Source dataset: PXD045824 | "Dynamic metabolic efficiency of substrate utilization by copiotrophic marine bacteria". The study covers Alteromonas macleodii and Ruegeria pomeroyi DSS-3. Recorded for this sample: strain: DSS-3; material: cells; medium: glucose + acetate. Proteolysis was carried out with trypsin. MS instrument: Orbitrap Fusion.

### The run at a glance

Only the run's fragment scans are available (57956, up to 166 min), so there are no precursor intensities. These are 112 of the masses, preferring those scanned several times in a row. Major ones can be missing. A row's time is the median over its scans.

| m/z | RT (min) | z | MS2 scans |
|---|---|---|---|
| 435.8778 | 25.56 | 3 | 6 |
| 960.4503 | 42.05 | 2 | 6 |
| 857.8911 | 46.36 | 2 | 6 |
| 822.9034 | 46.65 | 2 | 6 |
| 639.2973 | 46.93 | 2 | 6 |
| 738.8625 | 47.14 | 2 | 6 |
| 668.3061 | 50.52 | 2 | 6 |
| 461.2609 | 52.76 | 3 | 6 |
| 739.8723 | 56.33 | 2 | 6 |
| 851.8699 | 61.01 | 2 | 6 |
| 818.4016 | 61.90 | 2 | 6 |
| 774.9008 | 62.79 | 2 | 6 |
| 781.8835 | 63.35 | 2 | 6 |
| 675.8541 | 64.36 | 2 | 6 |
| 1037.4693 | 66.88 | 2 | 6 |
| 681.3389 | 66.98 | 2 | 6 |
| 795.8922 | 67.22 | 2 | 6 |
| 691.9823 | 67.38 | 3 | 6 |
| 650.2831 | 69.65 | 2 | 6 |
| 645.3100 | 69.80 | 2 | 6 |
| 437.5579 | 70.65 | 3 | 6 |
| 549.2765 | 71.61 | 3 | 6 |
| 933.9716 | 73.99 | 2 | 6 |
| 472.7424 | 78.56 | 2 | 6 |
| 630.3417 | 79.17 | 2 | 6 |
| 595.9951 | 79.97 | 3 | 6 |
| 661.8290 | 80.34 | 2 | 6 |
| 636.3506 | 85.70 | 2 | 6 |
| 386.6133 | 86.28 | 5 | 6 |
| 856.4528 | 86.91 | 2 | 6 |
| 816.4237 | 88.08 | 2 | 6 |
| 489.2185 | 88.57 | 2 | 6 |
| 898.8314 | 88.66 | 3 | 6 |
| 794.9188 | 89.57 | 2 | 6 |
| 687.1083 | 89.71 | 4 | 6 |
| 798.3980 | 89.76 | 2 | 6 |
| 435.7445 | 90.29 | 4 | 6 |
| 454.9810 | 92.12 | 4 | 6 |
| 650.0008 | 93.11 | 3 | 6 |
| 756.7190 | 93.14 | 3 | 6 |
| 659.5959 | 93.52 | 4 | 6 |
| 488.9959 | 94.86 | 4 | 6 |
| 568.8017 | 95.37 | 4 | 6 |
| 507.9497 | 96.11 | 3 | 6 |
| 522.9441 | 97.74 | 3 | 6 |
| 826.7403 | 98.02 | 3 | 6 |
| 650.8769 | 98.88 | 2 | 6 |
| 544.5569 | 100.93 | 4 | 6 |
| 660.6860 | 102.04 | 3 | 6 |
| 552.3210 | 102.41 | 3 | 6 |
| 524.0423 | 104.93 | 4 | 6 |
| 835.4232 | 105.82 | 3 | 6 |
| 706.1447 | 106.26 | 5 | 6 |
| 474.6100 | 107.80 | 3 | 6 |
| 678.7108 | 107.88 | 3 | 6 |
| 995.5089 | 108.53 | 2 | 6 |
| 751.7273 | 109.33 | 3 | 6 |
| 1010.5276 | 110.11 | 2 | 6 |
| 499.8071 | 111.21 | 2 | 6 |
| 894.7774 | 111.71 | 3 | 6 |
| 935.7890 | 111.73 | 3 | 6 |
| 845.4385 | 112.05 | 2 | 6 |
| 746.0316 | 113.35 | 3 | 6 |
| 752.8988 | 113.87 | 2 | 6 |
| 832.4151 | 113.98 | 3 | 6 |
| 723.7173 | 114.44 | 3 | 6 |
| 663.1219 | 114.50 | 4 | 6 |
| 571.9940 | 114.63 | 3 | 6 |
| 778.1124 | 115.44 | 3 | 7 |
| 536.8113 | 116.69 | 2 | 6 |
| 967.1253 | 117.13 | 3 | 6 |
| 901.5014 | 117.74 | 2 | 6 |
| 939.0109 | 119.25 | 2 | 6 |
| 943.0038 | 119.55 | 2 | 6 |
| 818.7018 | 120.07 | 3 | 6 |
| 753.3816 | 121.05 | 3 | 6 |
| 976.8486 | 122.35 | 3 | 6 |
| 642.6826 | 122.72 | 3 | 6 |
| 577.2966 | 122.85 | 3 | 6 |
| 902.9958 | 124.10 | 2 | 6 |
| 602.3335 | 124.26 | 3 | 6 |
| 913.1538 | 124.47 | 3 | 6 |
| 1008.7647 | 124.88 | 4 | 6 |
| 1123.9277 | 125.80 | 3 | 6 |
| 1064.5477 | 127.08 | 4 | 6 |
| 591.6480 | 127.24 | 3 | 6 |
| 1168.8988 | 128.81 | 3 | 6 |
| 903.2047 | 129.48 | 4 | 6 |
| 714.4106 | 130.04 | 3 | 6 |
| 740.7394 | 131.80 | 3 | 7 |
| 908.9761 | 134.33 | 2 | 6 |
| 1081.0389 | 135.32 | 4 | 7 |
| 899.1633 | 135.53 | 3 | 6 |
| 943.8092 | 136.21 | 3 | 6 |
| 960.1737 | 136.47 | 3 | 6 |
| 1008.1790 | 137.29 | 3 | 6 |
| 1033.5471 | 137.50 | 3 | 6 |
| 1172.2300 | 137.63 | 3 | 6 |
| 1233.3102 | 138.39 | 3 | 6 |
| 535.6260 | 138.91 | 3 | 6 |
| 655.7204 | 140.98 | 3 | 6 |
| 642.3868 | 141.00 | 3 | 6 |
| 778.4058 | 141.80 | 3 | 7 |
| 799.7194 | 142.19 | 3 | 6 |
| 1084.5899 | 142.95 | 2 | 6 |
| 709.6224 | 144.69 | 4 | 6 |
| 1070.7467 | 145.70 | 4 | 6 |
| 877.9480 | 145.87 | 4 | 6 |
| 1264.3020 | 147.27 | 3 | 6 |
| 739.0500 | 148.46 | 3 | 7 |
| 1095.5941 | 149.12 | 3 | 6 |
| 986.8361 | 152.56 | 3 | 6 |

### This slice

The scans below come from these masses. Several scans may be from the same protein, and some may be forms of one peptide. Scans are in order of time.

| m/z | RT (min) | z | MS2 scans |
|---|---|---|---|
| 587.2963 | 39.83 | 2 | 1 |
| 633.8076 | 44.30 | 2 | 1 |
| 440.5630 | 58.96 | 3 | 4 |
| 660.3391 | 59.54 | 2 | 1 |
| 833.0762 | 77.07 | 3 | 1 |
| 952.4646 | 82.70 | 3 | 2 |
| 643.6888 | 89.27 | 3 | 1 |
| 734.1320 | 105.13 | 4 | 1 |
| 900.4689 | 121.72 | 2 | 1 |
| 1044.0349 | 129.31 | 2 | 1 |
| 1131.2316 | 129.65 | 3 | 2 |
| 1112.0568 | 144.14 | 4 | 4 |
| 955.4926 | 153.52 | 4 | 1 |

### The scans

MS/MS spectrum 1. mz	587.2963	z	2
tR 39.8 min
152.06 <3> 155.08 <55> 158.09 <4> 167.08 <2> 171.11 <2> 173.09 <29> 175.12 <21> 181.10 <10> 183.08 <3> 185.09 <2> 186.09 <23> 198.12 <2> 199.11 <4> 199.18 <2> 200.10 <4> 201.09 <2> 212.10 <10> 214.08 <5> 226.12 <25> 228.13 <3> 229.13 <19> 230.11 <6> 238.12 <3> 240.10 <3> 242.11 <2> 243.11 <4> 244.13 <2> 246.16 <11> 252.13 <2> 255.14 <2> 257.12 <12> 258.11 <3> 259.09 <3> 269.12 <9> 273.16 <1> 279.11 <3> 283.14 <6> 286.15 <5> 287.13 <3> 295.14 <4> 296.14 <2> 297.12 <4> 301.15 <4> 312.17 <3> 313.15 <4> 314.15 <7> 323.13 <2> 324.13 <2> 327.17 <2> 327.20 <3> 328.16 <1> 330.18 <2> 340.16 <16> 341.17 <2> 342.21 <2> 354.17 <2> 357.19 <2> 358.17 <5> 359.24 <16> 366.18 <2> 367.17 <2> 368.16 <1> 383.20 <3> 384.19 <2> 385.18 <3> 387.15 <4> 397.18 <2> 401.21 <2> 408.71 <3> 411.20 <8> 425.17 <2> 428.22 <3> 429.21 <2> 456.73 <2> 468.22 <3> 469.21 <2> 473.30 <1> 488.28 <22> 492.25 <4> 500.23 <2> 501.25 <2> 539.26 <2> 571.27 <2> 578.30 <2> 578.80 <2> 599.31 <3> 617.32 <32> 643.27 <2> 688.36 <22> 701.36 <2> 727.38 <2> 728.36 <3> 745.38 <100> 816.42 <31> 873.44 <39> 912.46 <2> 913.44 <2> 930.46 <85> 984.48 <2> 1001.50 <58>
Match: ATAGGAGAEEIAR
Reliability: confident
Peak labels: {"175.12": "y1", "246.16": "y2", "359.24": "y3", "488.28": "y4", "617.32": "y5", "688.36": "y6", "745.38": "y7", "816.42": "y8", "408.71": "y8 2+", "873.44": "y9", "930.46": "y10", "1001.50": "y11", "173.09": "b2", "244.13": "b3", "301.15": "b4", "358.17": "b5", "429.21": "b6", "158.09": "y1-NH3", "229.13": "y2-NH3", "342.21": "y3-NH3", "599.31": "y5-H2O", "727.38": "y7-H2O", "728.36": "y7-NH3", "428.22": "y9-H2O 2+", "912.46": "y10-H2O", "913.44": "y10-NH3", "456.73": "y10-H2O 2+", "492.25": "y11-H2O 2+", "155.08": "b2-H2O", "226.12": "b3-H2O", "283.14": "b4-H2O", "340.16": "b5-H2O", "411.20": "b6-H2O", "468.22": "b7-H2O", "539.26": "b8-H2O", "273.16": "a4", "330.18": "a5", "401.21": "a6", "578.30": "prec-H2O 2+", "183.08": "int. AE-H2O", "186.09": "int. AGG", "200.10": "int. AGA", "201.09": "int. AE", "212.10": "int. TAG-H2O", "230.11": "int. TAG", "240.10": "int. GAE-H2O", "243.11": "int. GGAG", "257.12": "int. AGGA", "258.11": "int. GAE", "259.09": "int. EE", "287.13": "int. TAGG", "387.15": "int. GAEE", "578.80": "prec-H2O 2+ 13C"}

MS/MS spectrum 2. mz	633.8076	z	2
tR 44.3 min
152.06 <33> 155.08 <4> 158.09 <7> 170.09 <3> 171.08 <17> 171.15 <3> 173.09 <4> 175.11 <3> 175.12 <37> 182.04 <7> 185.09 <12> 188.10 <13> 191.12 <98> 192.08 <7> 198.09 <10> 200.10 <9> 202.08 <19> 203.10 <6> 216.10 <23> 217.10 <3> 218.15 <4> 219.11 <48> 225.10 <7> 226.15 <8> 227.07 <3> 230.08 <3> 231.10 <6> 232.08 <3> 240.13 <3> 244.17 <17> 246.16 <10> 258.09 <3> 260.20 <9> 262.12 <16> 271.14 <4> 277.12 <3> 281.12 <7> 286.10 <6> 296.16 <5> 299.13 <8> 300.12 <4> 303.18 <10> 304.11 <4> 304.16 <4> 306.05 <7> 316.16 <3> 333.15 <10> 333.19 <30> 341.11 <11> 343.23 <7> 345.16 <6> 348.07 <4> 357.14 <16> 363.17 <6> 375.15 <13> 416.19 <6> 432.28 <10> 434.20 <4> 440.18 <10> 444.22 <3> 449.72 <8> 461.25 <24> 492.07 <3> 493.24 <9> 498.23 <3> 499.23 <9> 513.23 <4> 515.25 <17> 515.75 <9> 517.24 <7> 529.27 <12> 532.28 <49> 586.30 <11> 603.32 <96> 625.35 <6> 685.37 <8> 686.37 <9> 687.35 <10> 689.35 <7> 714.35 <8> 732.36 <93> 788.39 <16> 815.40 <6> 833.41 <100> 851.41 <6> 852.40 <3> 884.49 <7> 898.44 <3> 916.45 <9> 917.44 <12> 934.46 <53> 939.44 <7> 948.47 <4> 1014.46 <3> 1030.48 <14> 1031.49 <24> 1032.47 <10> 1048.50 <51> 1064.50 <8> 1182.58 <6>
Match: unidentified
Part of the spectrum fits: SNFETTAGPGER, 2+, precursor 633.29. Ions: y1 175.12, b2 202.08, y2 304.16, y5 515.25, y6 586.30, y7 687.35, y8 788.39, y10 1064.50

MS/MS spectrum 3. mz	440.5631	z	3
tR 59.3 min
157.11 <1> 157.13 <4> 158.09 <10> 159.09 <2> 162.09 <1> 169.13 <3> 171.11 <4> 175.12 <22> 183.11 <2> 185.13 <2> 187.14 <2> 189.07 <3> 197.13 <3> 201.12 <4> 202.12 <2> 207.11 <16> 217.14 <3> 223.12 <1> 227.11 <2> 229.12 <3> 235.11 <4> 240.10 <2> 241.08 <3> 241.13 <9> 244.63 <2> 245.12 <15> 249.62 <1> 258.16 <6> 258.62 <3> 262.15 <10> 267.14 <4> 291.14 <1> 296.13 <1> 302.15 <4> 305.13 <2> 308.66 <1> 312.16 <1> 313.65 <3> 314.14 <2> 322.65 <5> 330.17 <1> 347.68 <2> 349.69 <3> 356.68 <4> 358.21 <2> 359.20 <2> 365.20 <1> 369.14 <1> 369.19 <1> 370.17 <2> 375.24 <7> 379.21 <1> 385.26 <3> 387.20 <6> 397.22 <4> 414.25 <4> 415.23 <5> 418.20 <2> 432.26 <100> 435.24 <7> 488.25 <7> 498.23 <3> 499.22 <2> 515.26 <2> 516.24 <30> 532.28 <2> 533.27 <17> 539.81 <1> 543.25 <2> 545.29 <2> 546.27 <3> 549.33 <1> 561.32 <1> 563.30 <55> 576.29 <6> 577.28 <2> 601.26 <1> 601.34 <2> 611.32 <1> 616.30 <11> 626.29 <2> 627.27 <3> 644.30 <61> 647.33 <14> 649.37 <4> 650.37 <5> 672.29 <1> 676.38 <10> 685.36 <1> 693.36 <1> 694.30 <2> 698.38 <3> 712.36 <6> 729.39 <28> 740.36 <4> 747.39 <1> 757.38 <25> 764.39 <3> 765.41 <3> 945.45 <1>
Match: TREEQLMGLSR
Reliability: confident
Peak labels: {"175.12": "y1", "262.15": "y2", "375.24": "y3", "432.26": "y4", "563.30": "y5", "676.38": "y6", "258.16": "b2", "387.20": "b3", "516.24": "b4", "258.62": "b4 2+", "644.30": "b5", "322.65": "b5 2+", "757.38": "b6", "945.45": "b8", "157.11": "y1-H2O", "158.09": "y1-NH3", "245.12": "y2-NH3", "358.21": "y3-NH3", "414.25": "y4-H2O", "415.23": "y4-NH3", "545.29": "y5-H2O", "546.27": "y5-NH3", "241.13": "b2-NH3", "369.19": "b3-H2O", "370.17": "b3-NH3", "498.23": "b4-H2O", "499.22": "b4-NH3", "249.62": "b4-H2O 2+", "626.29": "b5-H2O", "627.27": "b5-NH3", "313.65": "b5-H2O 2+", "314.14": "b5-NH3 2+", "740.36": "b6-NH3", "359.20": "a3", "488.25": "a4", "616.30": "a5", "729.39": "a6", "171.11": "int. GL", "183.11": "int. LS-H2O", "189.07": "int. MG", "201.12": "int. LS", "302.15": "int. LMG", "543.25": "int. REEQ"}

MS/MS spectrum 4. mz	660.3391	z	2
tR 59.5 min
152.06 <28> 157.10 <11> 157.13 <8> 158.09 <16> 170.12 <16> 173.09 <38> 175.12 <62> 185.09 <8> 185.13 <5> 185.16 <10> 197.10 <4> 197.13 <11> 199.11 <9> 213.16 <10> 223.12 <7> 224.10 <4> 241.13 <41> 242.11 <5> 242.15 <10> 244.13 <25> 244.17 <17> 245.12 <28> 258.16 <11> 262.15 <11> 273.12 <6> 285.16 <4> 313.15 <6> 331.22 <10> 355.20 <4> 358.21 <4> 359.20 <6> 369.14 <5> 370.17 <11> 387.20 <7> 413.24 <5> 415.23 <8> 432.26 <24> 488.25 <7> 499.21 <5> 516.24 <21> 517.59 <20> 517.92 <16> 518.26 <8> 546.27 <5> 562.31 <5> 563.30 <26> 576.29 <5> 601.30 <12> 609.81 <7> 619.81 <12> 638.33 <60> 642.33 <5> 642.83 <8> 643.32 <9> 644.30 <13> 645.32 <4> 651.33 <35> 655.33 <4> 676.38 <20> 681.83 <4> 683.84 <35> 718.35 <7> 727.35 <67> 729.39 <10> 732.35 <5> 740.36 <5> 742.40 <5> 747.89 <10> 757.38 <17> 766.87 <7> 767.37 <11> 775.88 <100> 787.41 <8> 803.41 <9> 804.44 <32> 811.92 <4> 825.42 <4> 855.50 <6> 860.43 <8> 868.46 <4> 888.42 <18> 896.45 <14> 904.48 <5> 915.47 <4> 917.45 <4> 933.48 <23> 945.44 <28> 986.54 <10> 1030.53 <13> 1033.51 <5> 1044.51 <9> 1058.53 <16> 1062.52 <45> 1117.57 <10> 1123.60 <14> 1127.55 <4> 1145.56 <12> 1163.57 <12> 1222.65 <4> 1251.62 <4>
Same neutral mass as scan 3, in a different charge state and at about the same time. The peaks in common include scan 3's b5, b6, b8, y1, y2, y4, y5 and y6.
Match: TREEQLMGLSR
Reliability: confident
Peak labels: {"175.12": "y1", "262.15": "y2", "432.26": "y4", "563.30": "y5", "676.38": "y6", "804.44": "y7", "933.48": "y8", "1062.52": "y9", "609.81": "y10 2+", "258.16": "b2", "387.20": "b3", "516.24": "b4", "644.30": "b5", "757.38": "b6", "888.42": "b7", "945.44": "b8", "1058.53": "b9", "1145.56": "b10", "158.09": "y1-NH3", "245.12": "y2-NH3", "358.21": "y3-NH3", "415.23": "y4-NH3", "546.27": "y5-NH3", "787.41": "y7-NH3", "915.47": "y8-H2O", "1044.51": "y9-H2O", "601.30": "y10-NH3 2+", "241.13": "b2-NH3", "370.17": "b3-NH3", "499.21": "b4-NH3", "740.36": "b6-NH3", "1127.55": "b10-H2O", "359.20": "a3", "488.25": "a4", "729.39": "a6", "860.43": "a7", "917.45": "a8", "1030.53": "a9", "1117.57": "a10", "651.33": "prec-H2O 2+", "242.15": "int. QL"}
Probable co-eluting peptide: TAALQSGQVHMINRVEPK, 3+, precursor 660.35. Ions: b2 173.09, b3 244.13, y2 244.17, y7 855.50, y8 986.54, y9 1123.60

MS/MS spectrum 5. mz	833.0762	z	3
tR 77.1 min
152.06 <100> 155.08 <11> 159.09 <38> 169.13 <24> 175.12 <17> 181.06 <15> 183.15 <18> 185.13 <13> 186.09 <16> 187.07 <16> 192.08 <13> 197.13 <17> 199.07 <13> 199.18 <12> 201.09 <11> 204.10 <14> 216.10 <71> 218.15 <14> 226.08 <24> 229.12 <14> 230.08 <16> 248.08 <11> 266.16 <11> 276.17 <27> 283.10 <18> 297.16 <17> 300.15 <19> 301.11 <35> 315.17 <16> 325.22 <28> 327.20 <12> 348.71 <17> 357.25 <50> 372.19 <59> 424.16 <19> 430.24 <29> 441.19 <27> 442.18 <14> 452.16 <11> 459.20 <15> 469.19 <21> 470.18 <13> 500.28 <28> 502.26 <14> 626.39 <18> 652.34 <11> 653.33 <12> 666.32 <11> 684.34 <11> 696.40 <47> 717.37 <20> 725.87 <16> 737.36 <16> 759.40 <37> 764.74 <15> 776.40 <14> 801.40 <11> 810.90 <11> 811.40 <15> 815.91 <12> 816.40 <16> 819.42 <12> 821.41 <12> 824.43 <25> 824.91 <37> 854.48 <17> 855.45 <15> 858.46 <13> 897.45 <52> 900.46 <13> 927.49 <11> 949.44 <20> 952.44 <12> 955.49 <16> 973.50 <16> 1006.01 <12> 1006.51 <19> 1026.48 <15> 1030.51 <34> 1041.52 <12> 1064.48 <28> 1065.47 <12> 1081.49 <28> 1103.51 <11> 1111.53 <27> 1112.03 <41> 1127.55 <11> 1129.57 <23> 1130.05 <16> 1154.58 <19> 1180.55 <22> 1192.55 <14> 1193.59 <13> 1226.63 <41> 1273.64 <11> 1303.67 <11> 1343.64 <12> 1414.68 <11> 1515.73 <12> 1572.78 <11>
Match: ENGWFAPRPDAEATTGTPVKPAQG
Reliability: probable
Peak labels: {"204.10": "y2", "372.19": "y4", "500.28": "y5", "696.40": "y7", "348.71": "y7 2+", "854.48": "y9", "1006.01": "y20 2+", "1127.55": "y22 2+", "301.11": "b3", "1112.03": "b21 2+", "186.09": "y2-H2O", "187.07": "y2-NH3", "226.08": "b2-H2O", "283.10": "b3-H2O", "469.19": "b4-H2O", "470.18": "b4-NH3", "1103.51": "b21-NH3 2+", "216.10": "a2", "297.16": "int. PAQ", "325.22": "int. PVK", "666.32": "int. PRPDAE", "159.09": "imm W", "1006.51": "y20 2+ 13C"}
Probable co-eluting peptide: KISYINAHGTSTPVGDVGEVEAVR, 3+, precursor 833.77. Ions: y1 175.12, y7 759.40, y8 858.46, y9 973.50, y10 1030.51, y12 1226.63, y16 1572.78

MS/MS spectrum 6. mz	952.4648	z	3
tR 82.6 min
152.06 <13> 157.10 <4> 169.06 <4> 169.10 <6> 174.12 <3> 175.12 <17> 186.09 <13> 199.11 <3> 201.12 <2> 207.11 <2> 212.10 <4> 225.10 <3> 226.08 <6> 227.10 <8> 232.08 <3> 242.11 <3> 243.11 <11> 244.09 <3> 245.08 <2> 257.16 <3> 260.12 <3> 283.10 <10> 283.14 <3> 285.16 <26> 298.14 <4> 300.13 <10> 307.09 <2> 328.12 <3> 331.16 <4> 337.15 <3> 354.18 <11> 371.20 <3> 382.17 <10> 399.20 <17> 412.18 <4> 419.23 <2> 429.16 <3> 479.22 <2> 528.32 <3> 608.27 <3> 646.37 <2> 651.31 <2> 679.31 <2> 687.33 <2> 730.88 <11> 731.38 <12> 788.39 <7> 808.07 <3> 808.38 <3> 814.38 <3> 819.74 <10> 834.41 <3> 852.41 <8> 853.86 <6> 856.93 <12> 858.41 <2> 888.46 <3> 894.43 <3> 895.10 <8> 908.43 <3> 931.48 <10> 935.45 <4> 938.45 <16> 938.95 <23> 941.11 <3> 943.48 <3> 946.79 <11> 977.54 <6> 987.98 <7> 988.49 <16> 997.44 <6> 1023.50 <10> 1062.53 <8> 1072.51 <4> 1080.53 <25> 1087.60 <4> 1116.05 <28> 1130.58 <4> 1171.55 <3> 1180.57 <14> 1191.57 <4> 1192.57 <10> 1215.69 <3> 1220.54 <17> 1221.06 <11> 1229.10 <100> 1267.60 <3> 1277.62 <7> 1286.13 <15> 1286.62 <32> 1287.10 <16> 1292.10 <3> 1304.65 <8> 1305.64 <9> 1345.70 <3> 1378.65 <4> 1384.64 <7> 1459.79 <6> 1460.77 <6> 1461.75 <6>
Match: VGQNPEANAVYHDRIEMPTSLTQER
Reliability: confident
Peak labels: {"175.12": "y1", "931.48": "y8", "1062.53": "y9", "1191.57": "y10", "1304.65": "y11", "1460.77": "y12", "730.88": "y12 2+", "788.39": "y13 2+", "856.93": "y14 2+", "938.45": "y15 2+", "987.98": "y16 2+", "1023.50": "y17 2+", "1080.53": "y18 2+", "1116.05": "y19 2+", "1180.57": "y20 2+", "1229.10": "y21 2+", "1286.13": "y22 2+", "1378.65": "y24 2+", "157.10": "b2", "285.16": "b3", "399.20": "b4", "1286.62": "y11-H2O", "1171.55": "y20-H2O 2+", "1277.62": "y22-NH3 2+", "382.17": "b4-NH3", "479.22": "b5-NH3", "608.27": "b6-NH3", "679.31": "b7-NH3", "1267.60": "b23-H2O 2+", "257.16": "a3", "371.20": "a4", "946.79": "prec-NH3 3+", "186.09": "int. GQ", "199.11": "int. PT", "201.12": "int. SL", "212.10": "int. NP", "227.10": "int. PE", "243.11": "int. QN", "298.14": "int. PEA", "300.13": "int. GQN", "412.18": "int. NPEA", "731.38": "y12 2+ 13C", "938.95": "y15 2+ 13C", "988.49": "y16 2+ 13C"}
Probable co-eluting peptide: STAALNEKLSGVALEAAEK, 2+, precursor 951.51. Ions: b3 260.12, b4 331.16, b7 687.33, y11 1087.60, y12 1215.69

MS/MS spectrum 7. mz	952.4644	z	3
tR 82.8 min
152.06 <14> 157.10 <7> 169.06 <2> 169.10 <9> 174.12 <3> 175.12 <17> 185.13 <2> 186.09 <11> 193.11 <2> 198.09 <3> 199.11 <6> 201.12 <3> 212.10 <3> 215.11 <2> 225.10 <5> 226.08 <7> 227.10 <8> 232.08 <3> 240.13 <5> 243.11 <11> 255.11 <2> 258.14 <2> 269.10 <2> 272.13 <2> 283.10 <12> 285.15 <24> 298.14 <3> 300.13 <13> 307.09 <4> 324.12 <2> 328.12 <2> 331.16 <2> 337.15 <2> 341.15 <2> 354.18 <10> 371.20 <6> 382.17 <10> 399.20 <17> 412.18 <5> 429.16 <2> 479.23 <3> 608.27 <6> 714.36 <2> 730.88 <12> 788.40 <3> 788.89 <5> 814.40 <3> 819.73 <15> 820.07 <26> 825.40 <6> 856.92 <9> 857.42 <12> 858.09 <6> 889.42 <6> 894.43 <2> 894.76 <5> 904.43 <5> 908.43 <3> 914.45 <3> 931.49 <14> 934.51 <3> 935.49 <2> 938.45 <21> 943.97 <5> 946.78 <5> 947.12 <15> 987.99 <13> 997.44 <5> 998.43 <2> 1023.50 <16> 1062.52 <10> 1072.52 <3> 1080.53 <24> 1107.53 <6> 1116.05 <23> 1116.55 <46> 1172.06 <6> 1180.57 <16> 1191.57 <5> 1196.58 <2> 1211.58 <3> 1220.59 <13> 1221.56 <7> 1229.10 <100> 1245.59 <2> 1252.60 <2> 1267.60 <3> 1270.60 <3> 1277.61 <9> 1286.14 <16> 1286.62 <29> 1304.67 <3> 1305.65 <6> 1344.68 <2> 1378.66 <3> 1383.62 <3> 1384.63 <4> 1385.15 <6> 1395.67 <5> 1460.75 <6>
Same precursor as scan 6 and at about the same time. Shared peaks include scan 6's y15 2+, y16 2+, y17 2+, y18 2+, y19 2+, y20 2+, y21 2+ and y24 2+.
Match: VGQNPEANAVYHDRIEMPTSLTQER
Reliability: confident
Peak labels: {"175.12": "y1", "931.49": "y8", "1062.52": "y9", "1191.57": "y10", "1304.67": "y11", "1460.75": "y12", "730.88": "y12 2+", "788.40": "y13 2+", "856.92": "y14 2+", "938.45": "y15 2+", "987.99": "y16 2+", "1023.50": "y17 2+", "1080.53": "y18 2+", "1116.05": "y19 2+", "1180.57": "y20 2+", "1229.10": "y21 2+", "1378.66": "y24 2+", "157.10": "b2", "285.15": "b3", "399.20": "b4", "914.45": "y8-NH3", "1286.62": "y11-H2O", "1107.53": "y19-NH3 2+", "1172.06": "y20-NH3 2+", "1220.59": "y21-NH3 2+", "1277.61": "y22-NH3 2+", "382.17": "b4-NH3", "479.23": "b5-NH3", "608.27": "b6-NH3", "1267.60": "b23-H2O 2+", "371.20": "a4", "946.78": "prec-NH3 3+", "186.09": "int. GQ", "199.11": "int. PT", "201.12": "int. SL", "212.10": "int. NP", "215.11": "int. QN-CO", "227.10": "int. PE", "243.11": "int. QN", "272.13": "int. DR", "298.14": "int. PEA", "300.13": "int. GQN", "341.15": "int. NPE", "412.18": "int. NPEA", "788.89": "y13 2+ 13C", "857.42": "y14 2+ 13C", "947.12": "prec-NH3 3+ 13C", "1116.55": "y19 2+ 13C"}

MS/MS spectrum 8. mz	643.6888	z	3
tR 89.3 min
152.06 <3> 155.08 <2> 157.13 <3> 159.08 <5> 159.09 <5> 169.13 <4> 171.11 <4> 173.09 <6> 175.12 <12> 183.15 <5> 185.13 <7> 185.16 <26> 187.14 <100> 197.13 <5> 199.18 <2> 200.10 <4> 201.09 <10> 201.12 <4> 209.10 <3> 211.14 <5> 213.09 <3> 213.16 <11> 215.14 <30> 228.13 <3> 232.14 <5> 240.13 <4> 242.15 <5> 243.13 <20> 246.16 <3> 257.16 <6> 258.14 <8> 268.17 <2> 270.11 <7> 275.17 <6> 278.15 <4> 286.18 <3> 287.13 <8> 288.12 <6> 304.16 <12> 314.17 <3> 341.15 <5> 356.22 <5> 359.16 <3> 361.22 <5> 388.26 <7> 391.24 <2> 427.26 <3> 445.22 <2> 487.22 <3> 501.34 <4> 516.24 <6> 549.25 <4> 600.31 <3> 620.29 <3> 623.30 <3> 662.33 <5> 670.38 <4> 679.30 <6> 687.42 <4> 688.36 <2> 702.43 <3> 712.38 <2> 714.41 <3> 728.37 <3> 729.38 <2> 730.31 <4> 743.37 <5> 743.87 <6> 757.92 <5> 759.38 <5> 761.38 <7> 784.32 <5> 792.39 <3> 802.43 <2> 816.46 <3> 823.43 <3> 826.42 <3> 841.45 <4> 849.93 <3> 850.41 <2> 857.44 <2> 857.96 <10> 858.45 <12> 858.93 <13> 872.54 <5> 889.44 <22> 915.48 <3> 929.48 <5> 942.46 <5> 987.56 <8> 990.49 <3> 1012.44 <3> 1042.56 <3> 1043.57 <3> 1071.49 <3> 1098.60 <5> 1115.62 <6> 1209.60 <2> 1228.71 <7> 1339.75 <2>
Match: TIAESAQLQDGKWLLQK
Reliability: confident
Peak labels: {"275.17": "y2", "388.26": "y3", "501.34": "y4", "687.42": "y5", "872.54": "y7", "987.56": "y8", "1115.62": "y9", "1228.71": "y10", "714.41": "y12 2+", "757.92": "y13 2+", "857.96": "y15 2+", "215.14": "b2", "286.18": "b3", "257.16": "y2-H2O", "258.14": "y2-NH3", "1098.60": "y9-NH3", "1339.75": "y11-NH3", "197.13": "b2-H2O", "268.17": "b3-H2O", "187.14": "a2", "270.11": "int. AES-H2O", "287.13": "int. SAQ", "288.12": "int. AES", "314.17": "int. IAE", "359.16": "int. AESA", "159.09": "imm W", "858.45": "y15 2+ 13C"}

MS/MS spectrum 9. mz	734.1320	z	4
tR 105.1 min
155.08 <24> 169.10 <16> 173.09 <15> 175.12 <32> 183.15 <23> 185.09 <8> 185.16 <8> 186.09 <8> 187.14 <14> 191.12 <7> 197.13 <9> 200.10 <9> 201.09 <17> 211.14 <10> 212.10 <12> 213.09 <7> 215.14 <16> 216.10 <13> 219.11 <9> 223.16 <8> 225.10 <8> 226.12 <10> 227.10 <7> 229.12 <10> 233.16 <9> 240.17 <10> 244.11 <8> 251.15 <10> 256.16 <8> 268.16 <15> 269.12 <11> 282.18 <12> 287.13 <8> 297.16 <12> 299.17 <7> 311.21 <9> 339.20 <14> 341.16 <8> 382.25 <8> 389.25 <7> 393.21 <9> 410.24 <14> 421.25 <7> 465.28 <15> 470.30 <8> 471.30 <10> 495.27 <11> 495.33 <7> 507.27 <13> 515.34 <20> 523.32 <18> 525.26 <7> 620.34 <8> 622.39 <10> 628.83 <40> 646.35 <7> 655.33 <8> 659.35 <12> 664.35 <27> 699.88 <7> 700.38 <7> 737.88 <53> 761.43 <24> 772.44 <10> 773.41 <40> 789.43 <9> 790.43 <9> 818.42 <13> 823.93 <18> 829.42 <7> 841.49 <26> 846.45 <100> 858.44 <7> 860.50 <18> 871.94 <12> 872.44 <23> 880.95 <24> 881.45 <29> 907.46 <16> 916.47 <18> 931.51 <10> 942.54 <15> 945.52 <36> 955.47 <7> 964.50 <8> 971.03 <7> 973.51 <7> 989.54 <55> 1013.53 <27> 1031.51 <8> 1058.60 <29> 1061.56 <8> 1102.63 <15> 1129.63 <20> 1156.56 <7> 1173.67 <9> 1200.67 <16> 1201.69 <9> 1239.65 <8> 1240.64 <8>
Match: not identified
Part of the spectrum fits: TLIHPAQVEIANTAFAPSEAEIDLARR, 4+, precursor 734.14. Ions: y1 175.12, b2 215.14, b4 465.28, y4 515.34, b7 761.43, b8 860.50, b9 989.54, b10 1102.63, b11 1173.67

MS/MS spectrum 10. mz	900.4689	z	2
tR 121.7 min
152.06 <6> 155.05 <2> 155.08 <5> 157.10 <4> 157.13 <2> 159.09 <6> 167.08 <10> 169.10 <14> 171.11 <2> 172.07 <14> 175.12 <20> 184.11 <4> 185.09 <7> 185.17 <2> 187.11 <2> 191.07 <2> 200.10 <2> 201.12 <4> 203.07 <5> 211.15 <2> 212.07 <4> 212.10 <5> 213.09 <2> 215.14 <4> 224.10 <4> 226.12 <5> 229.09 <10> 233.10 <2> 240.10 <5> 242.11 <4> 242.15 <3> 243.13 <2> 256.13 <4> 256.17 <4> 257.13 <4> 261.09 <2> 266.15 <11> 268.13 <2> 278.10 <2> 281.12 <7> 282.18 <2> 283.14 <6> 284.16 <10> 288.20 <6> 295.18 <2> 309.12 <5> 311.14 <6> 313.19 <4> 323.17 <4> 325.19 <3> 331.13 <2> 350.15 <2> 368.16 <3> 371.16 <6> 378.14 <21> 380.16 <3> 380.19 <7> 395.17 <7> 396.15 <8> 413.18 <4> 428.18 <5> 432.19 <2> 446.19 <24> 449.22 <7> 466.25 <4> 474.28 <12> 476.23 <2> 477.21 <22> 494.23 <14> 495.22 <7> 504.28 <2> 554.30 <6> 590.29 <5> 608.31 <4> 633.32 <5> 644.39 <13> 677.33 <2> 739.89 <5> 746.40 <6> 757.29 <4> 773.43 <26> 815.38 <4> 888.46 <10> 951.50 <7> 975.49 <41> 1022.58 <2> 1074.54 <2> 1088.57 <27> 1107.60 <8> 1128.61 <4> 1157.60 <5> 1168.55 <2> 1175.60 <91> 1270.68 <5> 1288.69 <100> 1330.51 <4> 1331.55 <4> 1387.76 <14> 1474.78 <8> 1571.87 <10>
Match: NGGPSVLSLSDEGLWLR
Reliability: confident
Peak labels: {"175.12": "y1", "288.20": "y2", "474.28": "y3", "644.39": "y5", "773.43": "y6", "888.46": "y7", "975.49": "y8", "1088.57": "y9", "1175.60": "y10", "1288.69": "y11", "1387.76": "y12", "1474.78": "y13", "172.07": "b2", "229.09": "b3", "413.18": "b5", "1157.60": "y10-H2O", "1270.68": "y11-H2O", "155.05": "b2-NH3", "212.07": "b3-NH3", "309.12": "b4-NH3", "395.17": "b5-H2O", "396.15": "b5-NH3", "494.23": "b6-H2O", "495.22": "b6-NH3", "155.08": "int. GP", "157.10": "int. PS-CO", "167.08": "int. PS-H2O", "169.10": "int. SV-H2O", "171.11": "int. GL", "185.09": "int. PS", "187.11": "int. SV", "201.12": "int. LS", "203.07": "int. SD", "212.10": "int. GGP", "224.10": "int. GPS-H2O", "242.11": "int. GPS", "266.15": "int. PSV-H2O", "284.16": "int. PSV", "159.09": "imm W"}

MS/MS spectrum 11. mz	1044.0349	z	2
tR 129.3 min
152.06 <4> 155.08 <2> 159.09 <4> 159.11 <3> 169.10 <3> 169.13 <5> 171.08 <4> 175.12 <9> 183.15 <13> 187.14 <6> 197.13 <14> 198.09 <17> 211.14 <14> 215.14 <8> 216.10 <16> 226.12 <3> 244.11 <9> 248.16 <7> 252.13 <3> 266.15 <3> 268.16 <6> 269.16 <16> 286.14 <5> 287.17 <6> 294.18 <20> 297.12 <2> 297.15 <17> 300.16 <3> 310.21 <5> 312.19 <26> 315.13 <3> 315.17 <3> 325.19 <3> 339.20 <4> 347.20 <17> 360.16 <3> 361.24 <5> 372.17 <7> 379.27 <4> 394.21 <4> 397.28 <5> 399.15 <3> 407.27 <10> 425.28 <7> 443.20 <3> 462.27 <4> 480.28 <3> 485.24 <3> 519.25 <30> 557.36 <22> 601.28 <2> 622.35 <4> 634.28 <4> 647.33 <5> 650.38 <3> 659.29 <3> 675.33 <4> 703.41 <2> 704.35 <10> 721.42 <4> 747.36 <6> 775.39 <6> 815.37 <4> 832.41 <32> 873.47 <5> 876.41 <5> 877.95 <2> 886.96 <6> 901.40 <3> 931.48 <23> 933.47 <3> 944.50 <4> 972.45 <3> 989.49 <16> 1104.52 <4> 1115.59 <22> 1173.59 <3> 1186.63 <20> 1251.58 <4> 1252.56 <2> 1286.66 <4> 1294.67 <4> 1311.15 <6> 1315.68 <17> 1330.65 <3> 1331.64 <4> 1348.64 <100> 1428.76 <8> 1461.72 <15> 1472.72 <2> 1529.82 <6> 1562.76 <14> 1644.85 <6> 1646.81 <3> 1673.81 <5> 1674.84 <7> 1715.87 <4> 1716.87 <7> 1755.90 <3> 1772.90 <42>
Match: GASVPLTLPFDLELDGDTAR
Reliability: confident
Peak labels: {"175.12": "y1", "347.20": "y3", "519.25": "y5", "634.28": "y6", "747.36": "y7", "876.41": "y8", "989.49": "y9", "1104.52": "y10", "1251.58": "y11", "1348.64": "y12", "1461.72": "y13", "1562.76": "y14", "1772.90": "y16", "886.96": "y16 2+", "216.10": "b3", "315.17": "b4", "972.45": "y9-NH3", "877.95": "y16-H2O 2+", "198.09": "b3-H2O", "297.15": "b4-H2O", "394.21": "b5-H2O", "721.42": "b8-H2O", "287.17": "a4", "169.13": "int. VP-CO", "183.15": "int. PL-CO", "197.13": "int. VP", "211.14": "int. PL", "286.14": "int. LDG", "294.18": "int. PLT-H2O", "310.21": "int. VPL", "312.19": "int. PLT", "360.16": "int. PFD", "425.28": "int. PLTL"}
Probable co-eluting peptide: LTAGSNGALDPADFDRTVGTLLAGGSDPVITK, 3+, precursor 1043.87. Ions: b2 215.14, y2 248.16, y3 361.24, y5 557.36, y9 873.47, y10 944.50

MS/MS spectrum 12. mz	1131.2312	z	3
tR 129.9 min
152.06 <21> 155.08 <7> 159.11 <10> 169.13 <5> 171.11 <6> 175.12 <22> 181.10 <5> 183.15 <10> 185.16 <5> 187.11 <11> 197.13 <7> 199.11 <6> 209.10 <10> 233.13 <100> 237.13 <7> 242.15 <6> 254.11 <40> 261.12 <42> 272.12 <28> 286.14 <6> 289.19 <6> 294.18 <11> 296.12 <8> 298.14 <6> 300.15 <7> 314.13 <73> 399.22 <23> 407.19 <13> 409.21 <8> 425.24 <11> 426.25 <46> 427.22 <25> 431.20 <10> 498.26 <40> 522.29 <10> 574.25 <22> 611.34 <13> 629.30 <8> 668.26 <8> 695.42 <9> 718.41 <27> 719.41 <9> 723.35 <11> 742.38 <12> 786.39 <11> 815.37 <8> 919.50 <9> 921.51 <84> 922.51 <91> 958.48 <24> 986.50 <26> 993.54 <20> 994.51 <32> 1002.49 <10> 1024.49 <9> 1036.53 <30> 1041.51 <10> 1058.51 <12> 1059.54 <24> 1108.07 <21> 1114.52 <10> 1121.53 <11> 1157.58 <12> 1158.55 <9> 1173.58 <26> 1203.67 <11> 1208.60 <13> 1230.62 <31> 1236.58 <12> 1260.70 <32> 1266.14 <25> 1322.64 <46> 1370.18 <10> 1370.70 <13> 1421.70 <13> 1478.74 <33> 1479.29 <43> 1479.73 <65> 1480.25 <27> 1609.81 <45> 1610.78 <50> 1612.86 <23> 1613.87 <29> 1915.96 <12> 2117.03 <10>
Match: unidentified

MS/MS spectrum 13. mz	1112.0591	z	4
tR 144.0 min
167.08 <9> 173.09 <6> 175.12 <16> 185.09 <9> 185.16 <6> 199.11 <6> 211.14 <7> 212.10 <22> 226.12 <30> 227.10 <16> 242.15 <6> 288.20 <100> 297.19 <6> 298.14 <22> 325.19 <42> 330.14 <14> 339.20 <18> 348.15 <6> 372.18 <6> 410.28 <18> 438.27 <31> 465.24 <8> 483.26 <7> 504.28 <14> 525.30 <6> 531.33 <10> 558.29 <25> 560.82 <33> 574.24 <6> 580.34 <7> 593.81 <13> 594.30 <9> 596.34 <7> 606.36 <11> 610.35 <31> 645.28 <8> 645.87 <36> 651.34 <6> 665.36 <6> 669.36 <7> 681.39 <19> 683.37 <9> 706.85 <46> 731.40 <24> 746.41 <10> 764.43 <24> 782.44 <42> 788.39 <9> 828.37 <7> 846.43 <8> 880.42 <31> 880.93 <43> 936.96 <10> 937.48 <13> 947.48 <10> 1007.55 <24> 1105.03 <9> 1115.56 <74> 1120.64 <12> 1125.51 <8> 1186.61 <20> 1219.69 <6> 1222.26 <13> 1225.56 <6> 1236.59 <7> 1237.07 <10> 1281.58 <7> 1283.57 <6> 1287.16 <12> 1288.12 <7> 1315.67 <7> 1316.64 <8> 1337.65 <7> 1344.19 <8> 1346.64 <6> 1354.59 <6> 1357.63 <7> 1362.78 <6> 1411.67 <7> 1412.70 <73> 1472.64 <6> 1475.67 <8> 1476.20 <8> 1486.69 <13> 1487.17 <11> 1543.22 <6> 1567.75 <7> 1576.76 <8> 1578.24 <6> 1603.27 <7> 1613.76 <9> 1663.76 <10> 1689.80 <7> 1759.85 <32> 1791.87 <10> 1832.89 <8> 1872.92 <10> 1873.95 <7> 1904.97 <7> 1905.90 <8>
Match: not identified

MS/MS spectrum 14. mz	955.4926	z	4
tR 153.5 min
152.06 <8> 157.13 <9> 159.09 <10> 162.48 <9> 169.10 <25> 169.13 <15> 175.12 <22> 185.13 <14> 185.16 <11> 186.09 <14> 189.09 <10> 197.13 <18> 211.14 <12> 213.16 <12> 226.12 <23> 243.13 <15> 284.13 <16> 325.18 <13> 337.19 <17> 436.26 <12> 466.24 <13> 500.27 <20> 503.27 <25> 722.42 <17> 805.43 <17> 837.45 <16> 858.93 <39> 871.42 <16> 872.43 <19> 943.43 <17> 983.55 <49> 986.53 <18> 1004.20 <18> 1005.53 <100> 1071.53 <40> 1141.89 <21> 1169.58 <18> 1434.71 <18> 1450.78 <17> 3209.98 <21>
Match: unknown

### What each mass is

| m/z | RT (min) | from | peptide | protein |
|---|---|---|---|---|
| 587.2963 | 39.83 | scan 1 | ATAGGAGAEEIAR | Cytochrome, putative (Q5LR54) |
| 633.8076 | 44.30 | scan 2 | unknown | - |
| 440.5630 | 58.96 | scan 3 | TREEQLMGLSR | Uncharacterized protein (Q5LVH4) |
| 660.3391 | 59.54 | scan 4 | TREEQLMGLSR | Uncharacterized protein (Q5LVH4) |
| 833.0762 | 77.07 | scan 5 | ENGWFAPRPDAEATTGTPVKPAQG | Uncharacterized protein (Q5LVH4) |
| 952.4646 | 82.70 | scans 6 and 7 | VGQNPEANAVYHDRIEMPTSLTQER | Permease, YjgP/YjgQ family (Q5LQN4) |
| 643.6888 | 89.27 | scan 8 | TIAESAQLQDGKWLLQK | Permease, YjgP/YjgQ family (Q5LQN4) |
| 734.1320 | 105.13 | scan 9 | unknown | - |
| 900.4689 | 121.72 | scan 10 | NGGPSVLSLSDEGLWLR | Permease, YjgP/YjgQ family (Q5LQN4) |
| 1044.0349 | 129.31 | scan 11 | GASVPLTLPFDLELDGDTAR | Cytochrome, putative (Q5LR54) |
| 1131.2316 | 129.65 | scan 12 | unknown | - |
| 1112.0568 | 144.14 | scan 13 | unknown | - |
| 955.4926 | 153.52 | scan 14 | unknown | - |

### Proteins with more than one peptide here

- Scans 1 and 11: 2 peptides of Cytochrome, putative (SPO2277, Q5LR54). These scans cover residues 42-54 and 348-367 of its 405 residues.
- Scans 3, 4 and 5: 2 peptides of Uncharacterized protein (SPO0727, Q5LVH4). These scans cover residues 191-201 and 217-240 of its 240 residues.
- Scans 6, 7, 8 and 10: 3 peptides of Permease, YjgP/YjgQ family (SPO2454, Q5LQN4). These scans cover residues 137-153, 193-209 and 217-241 of its 365 residues.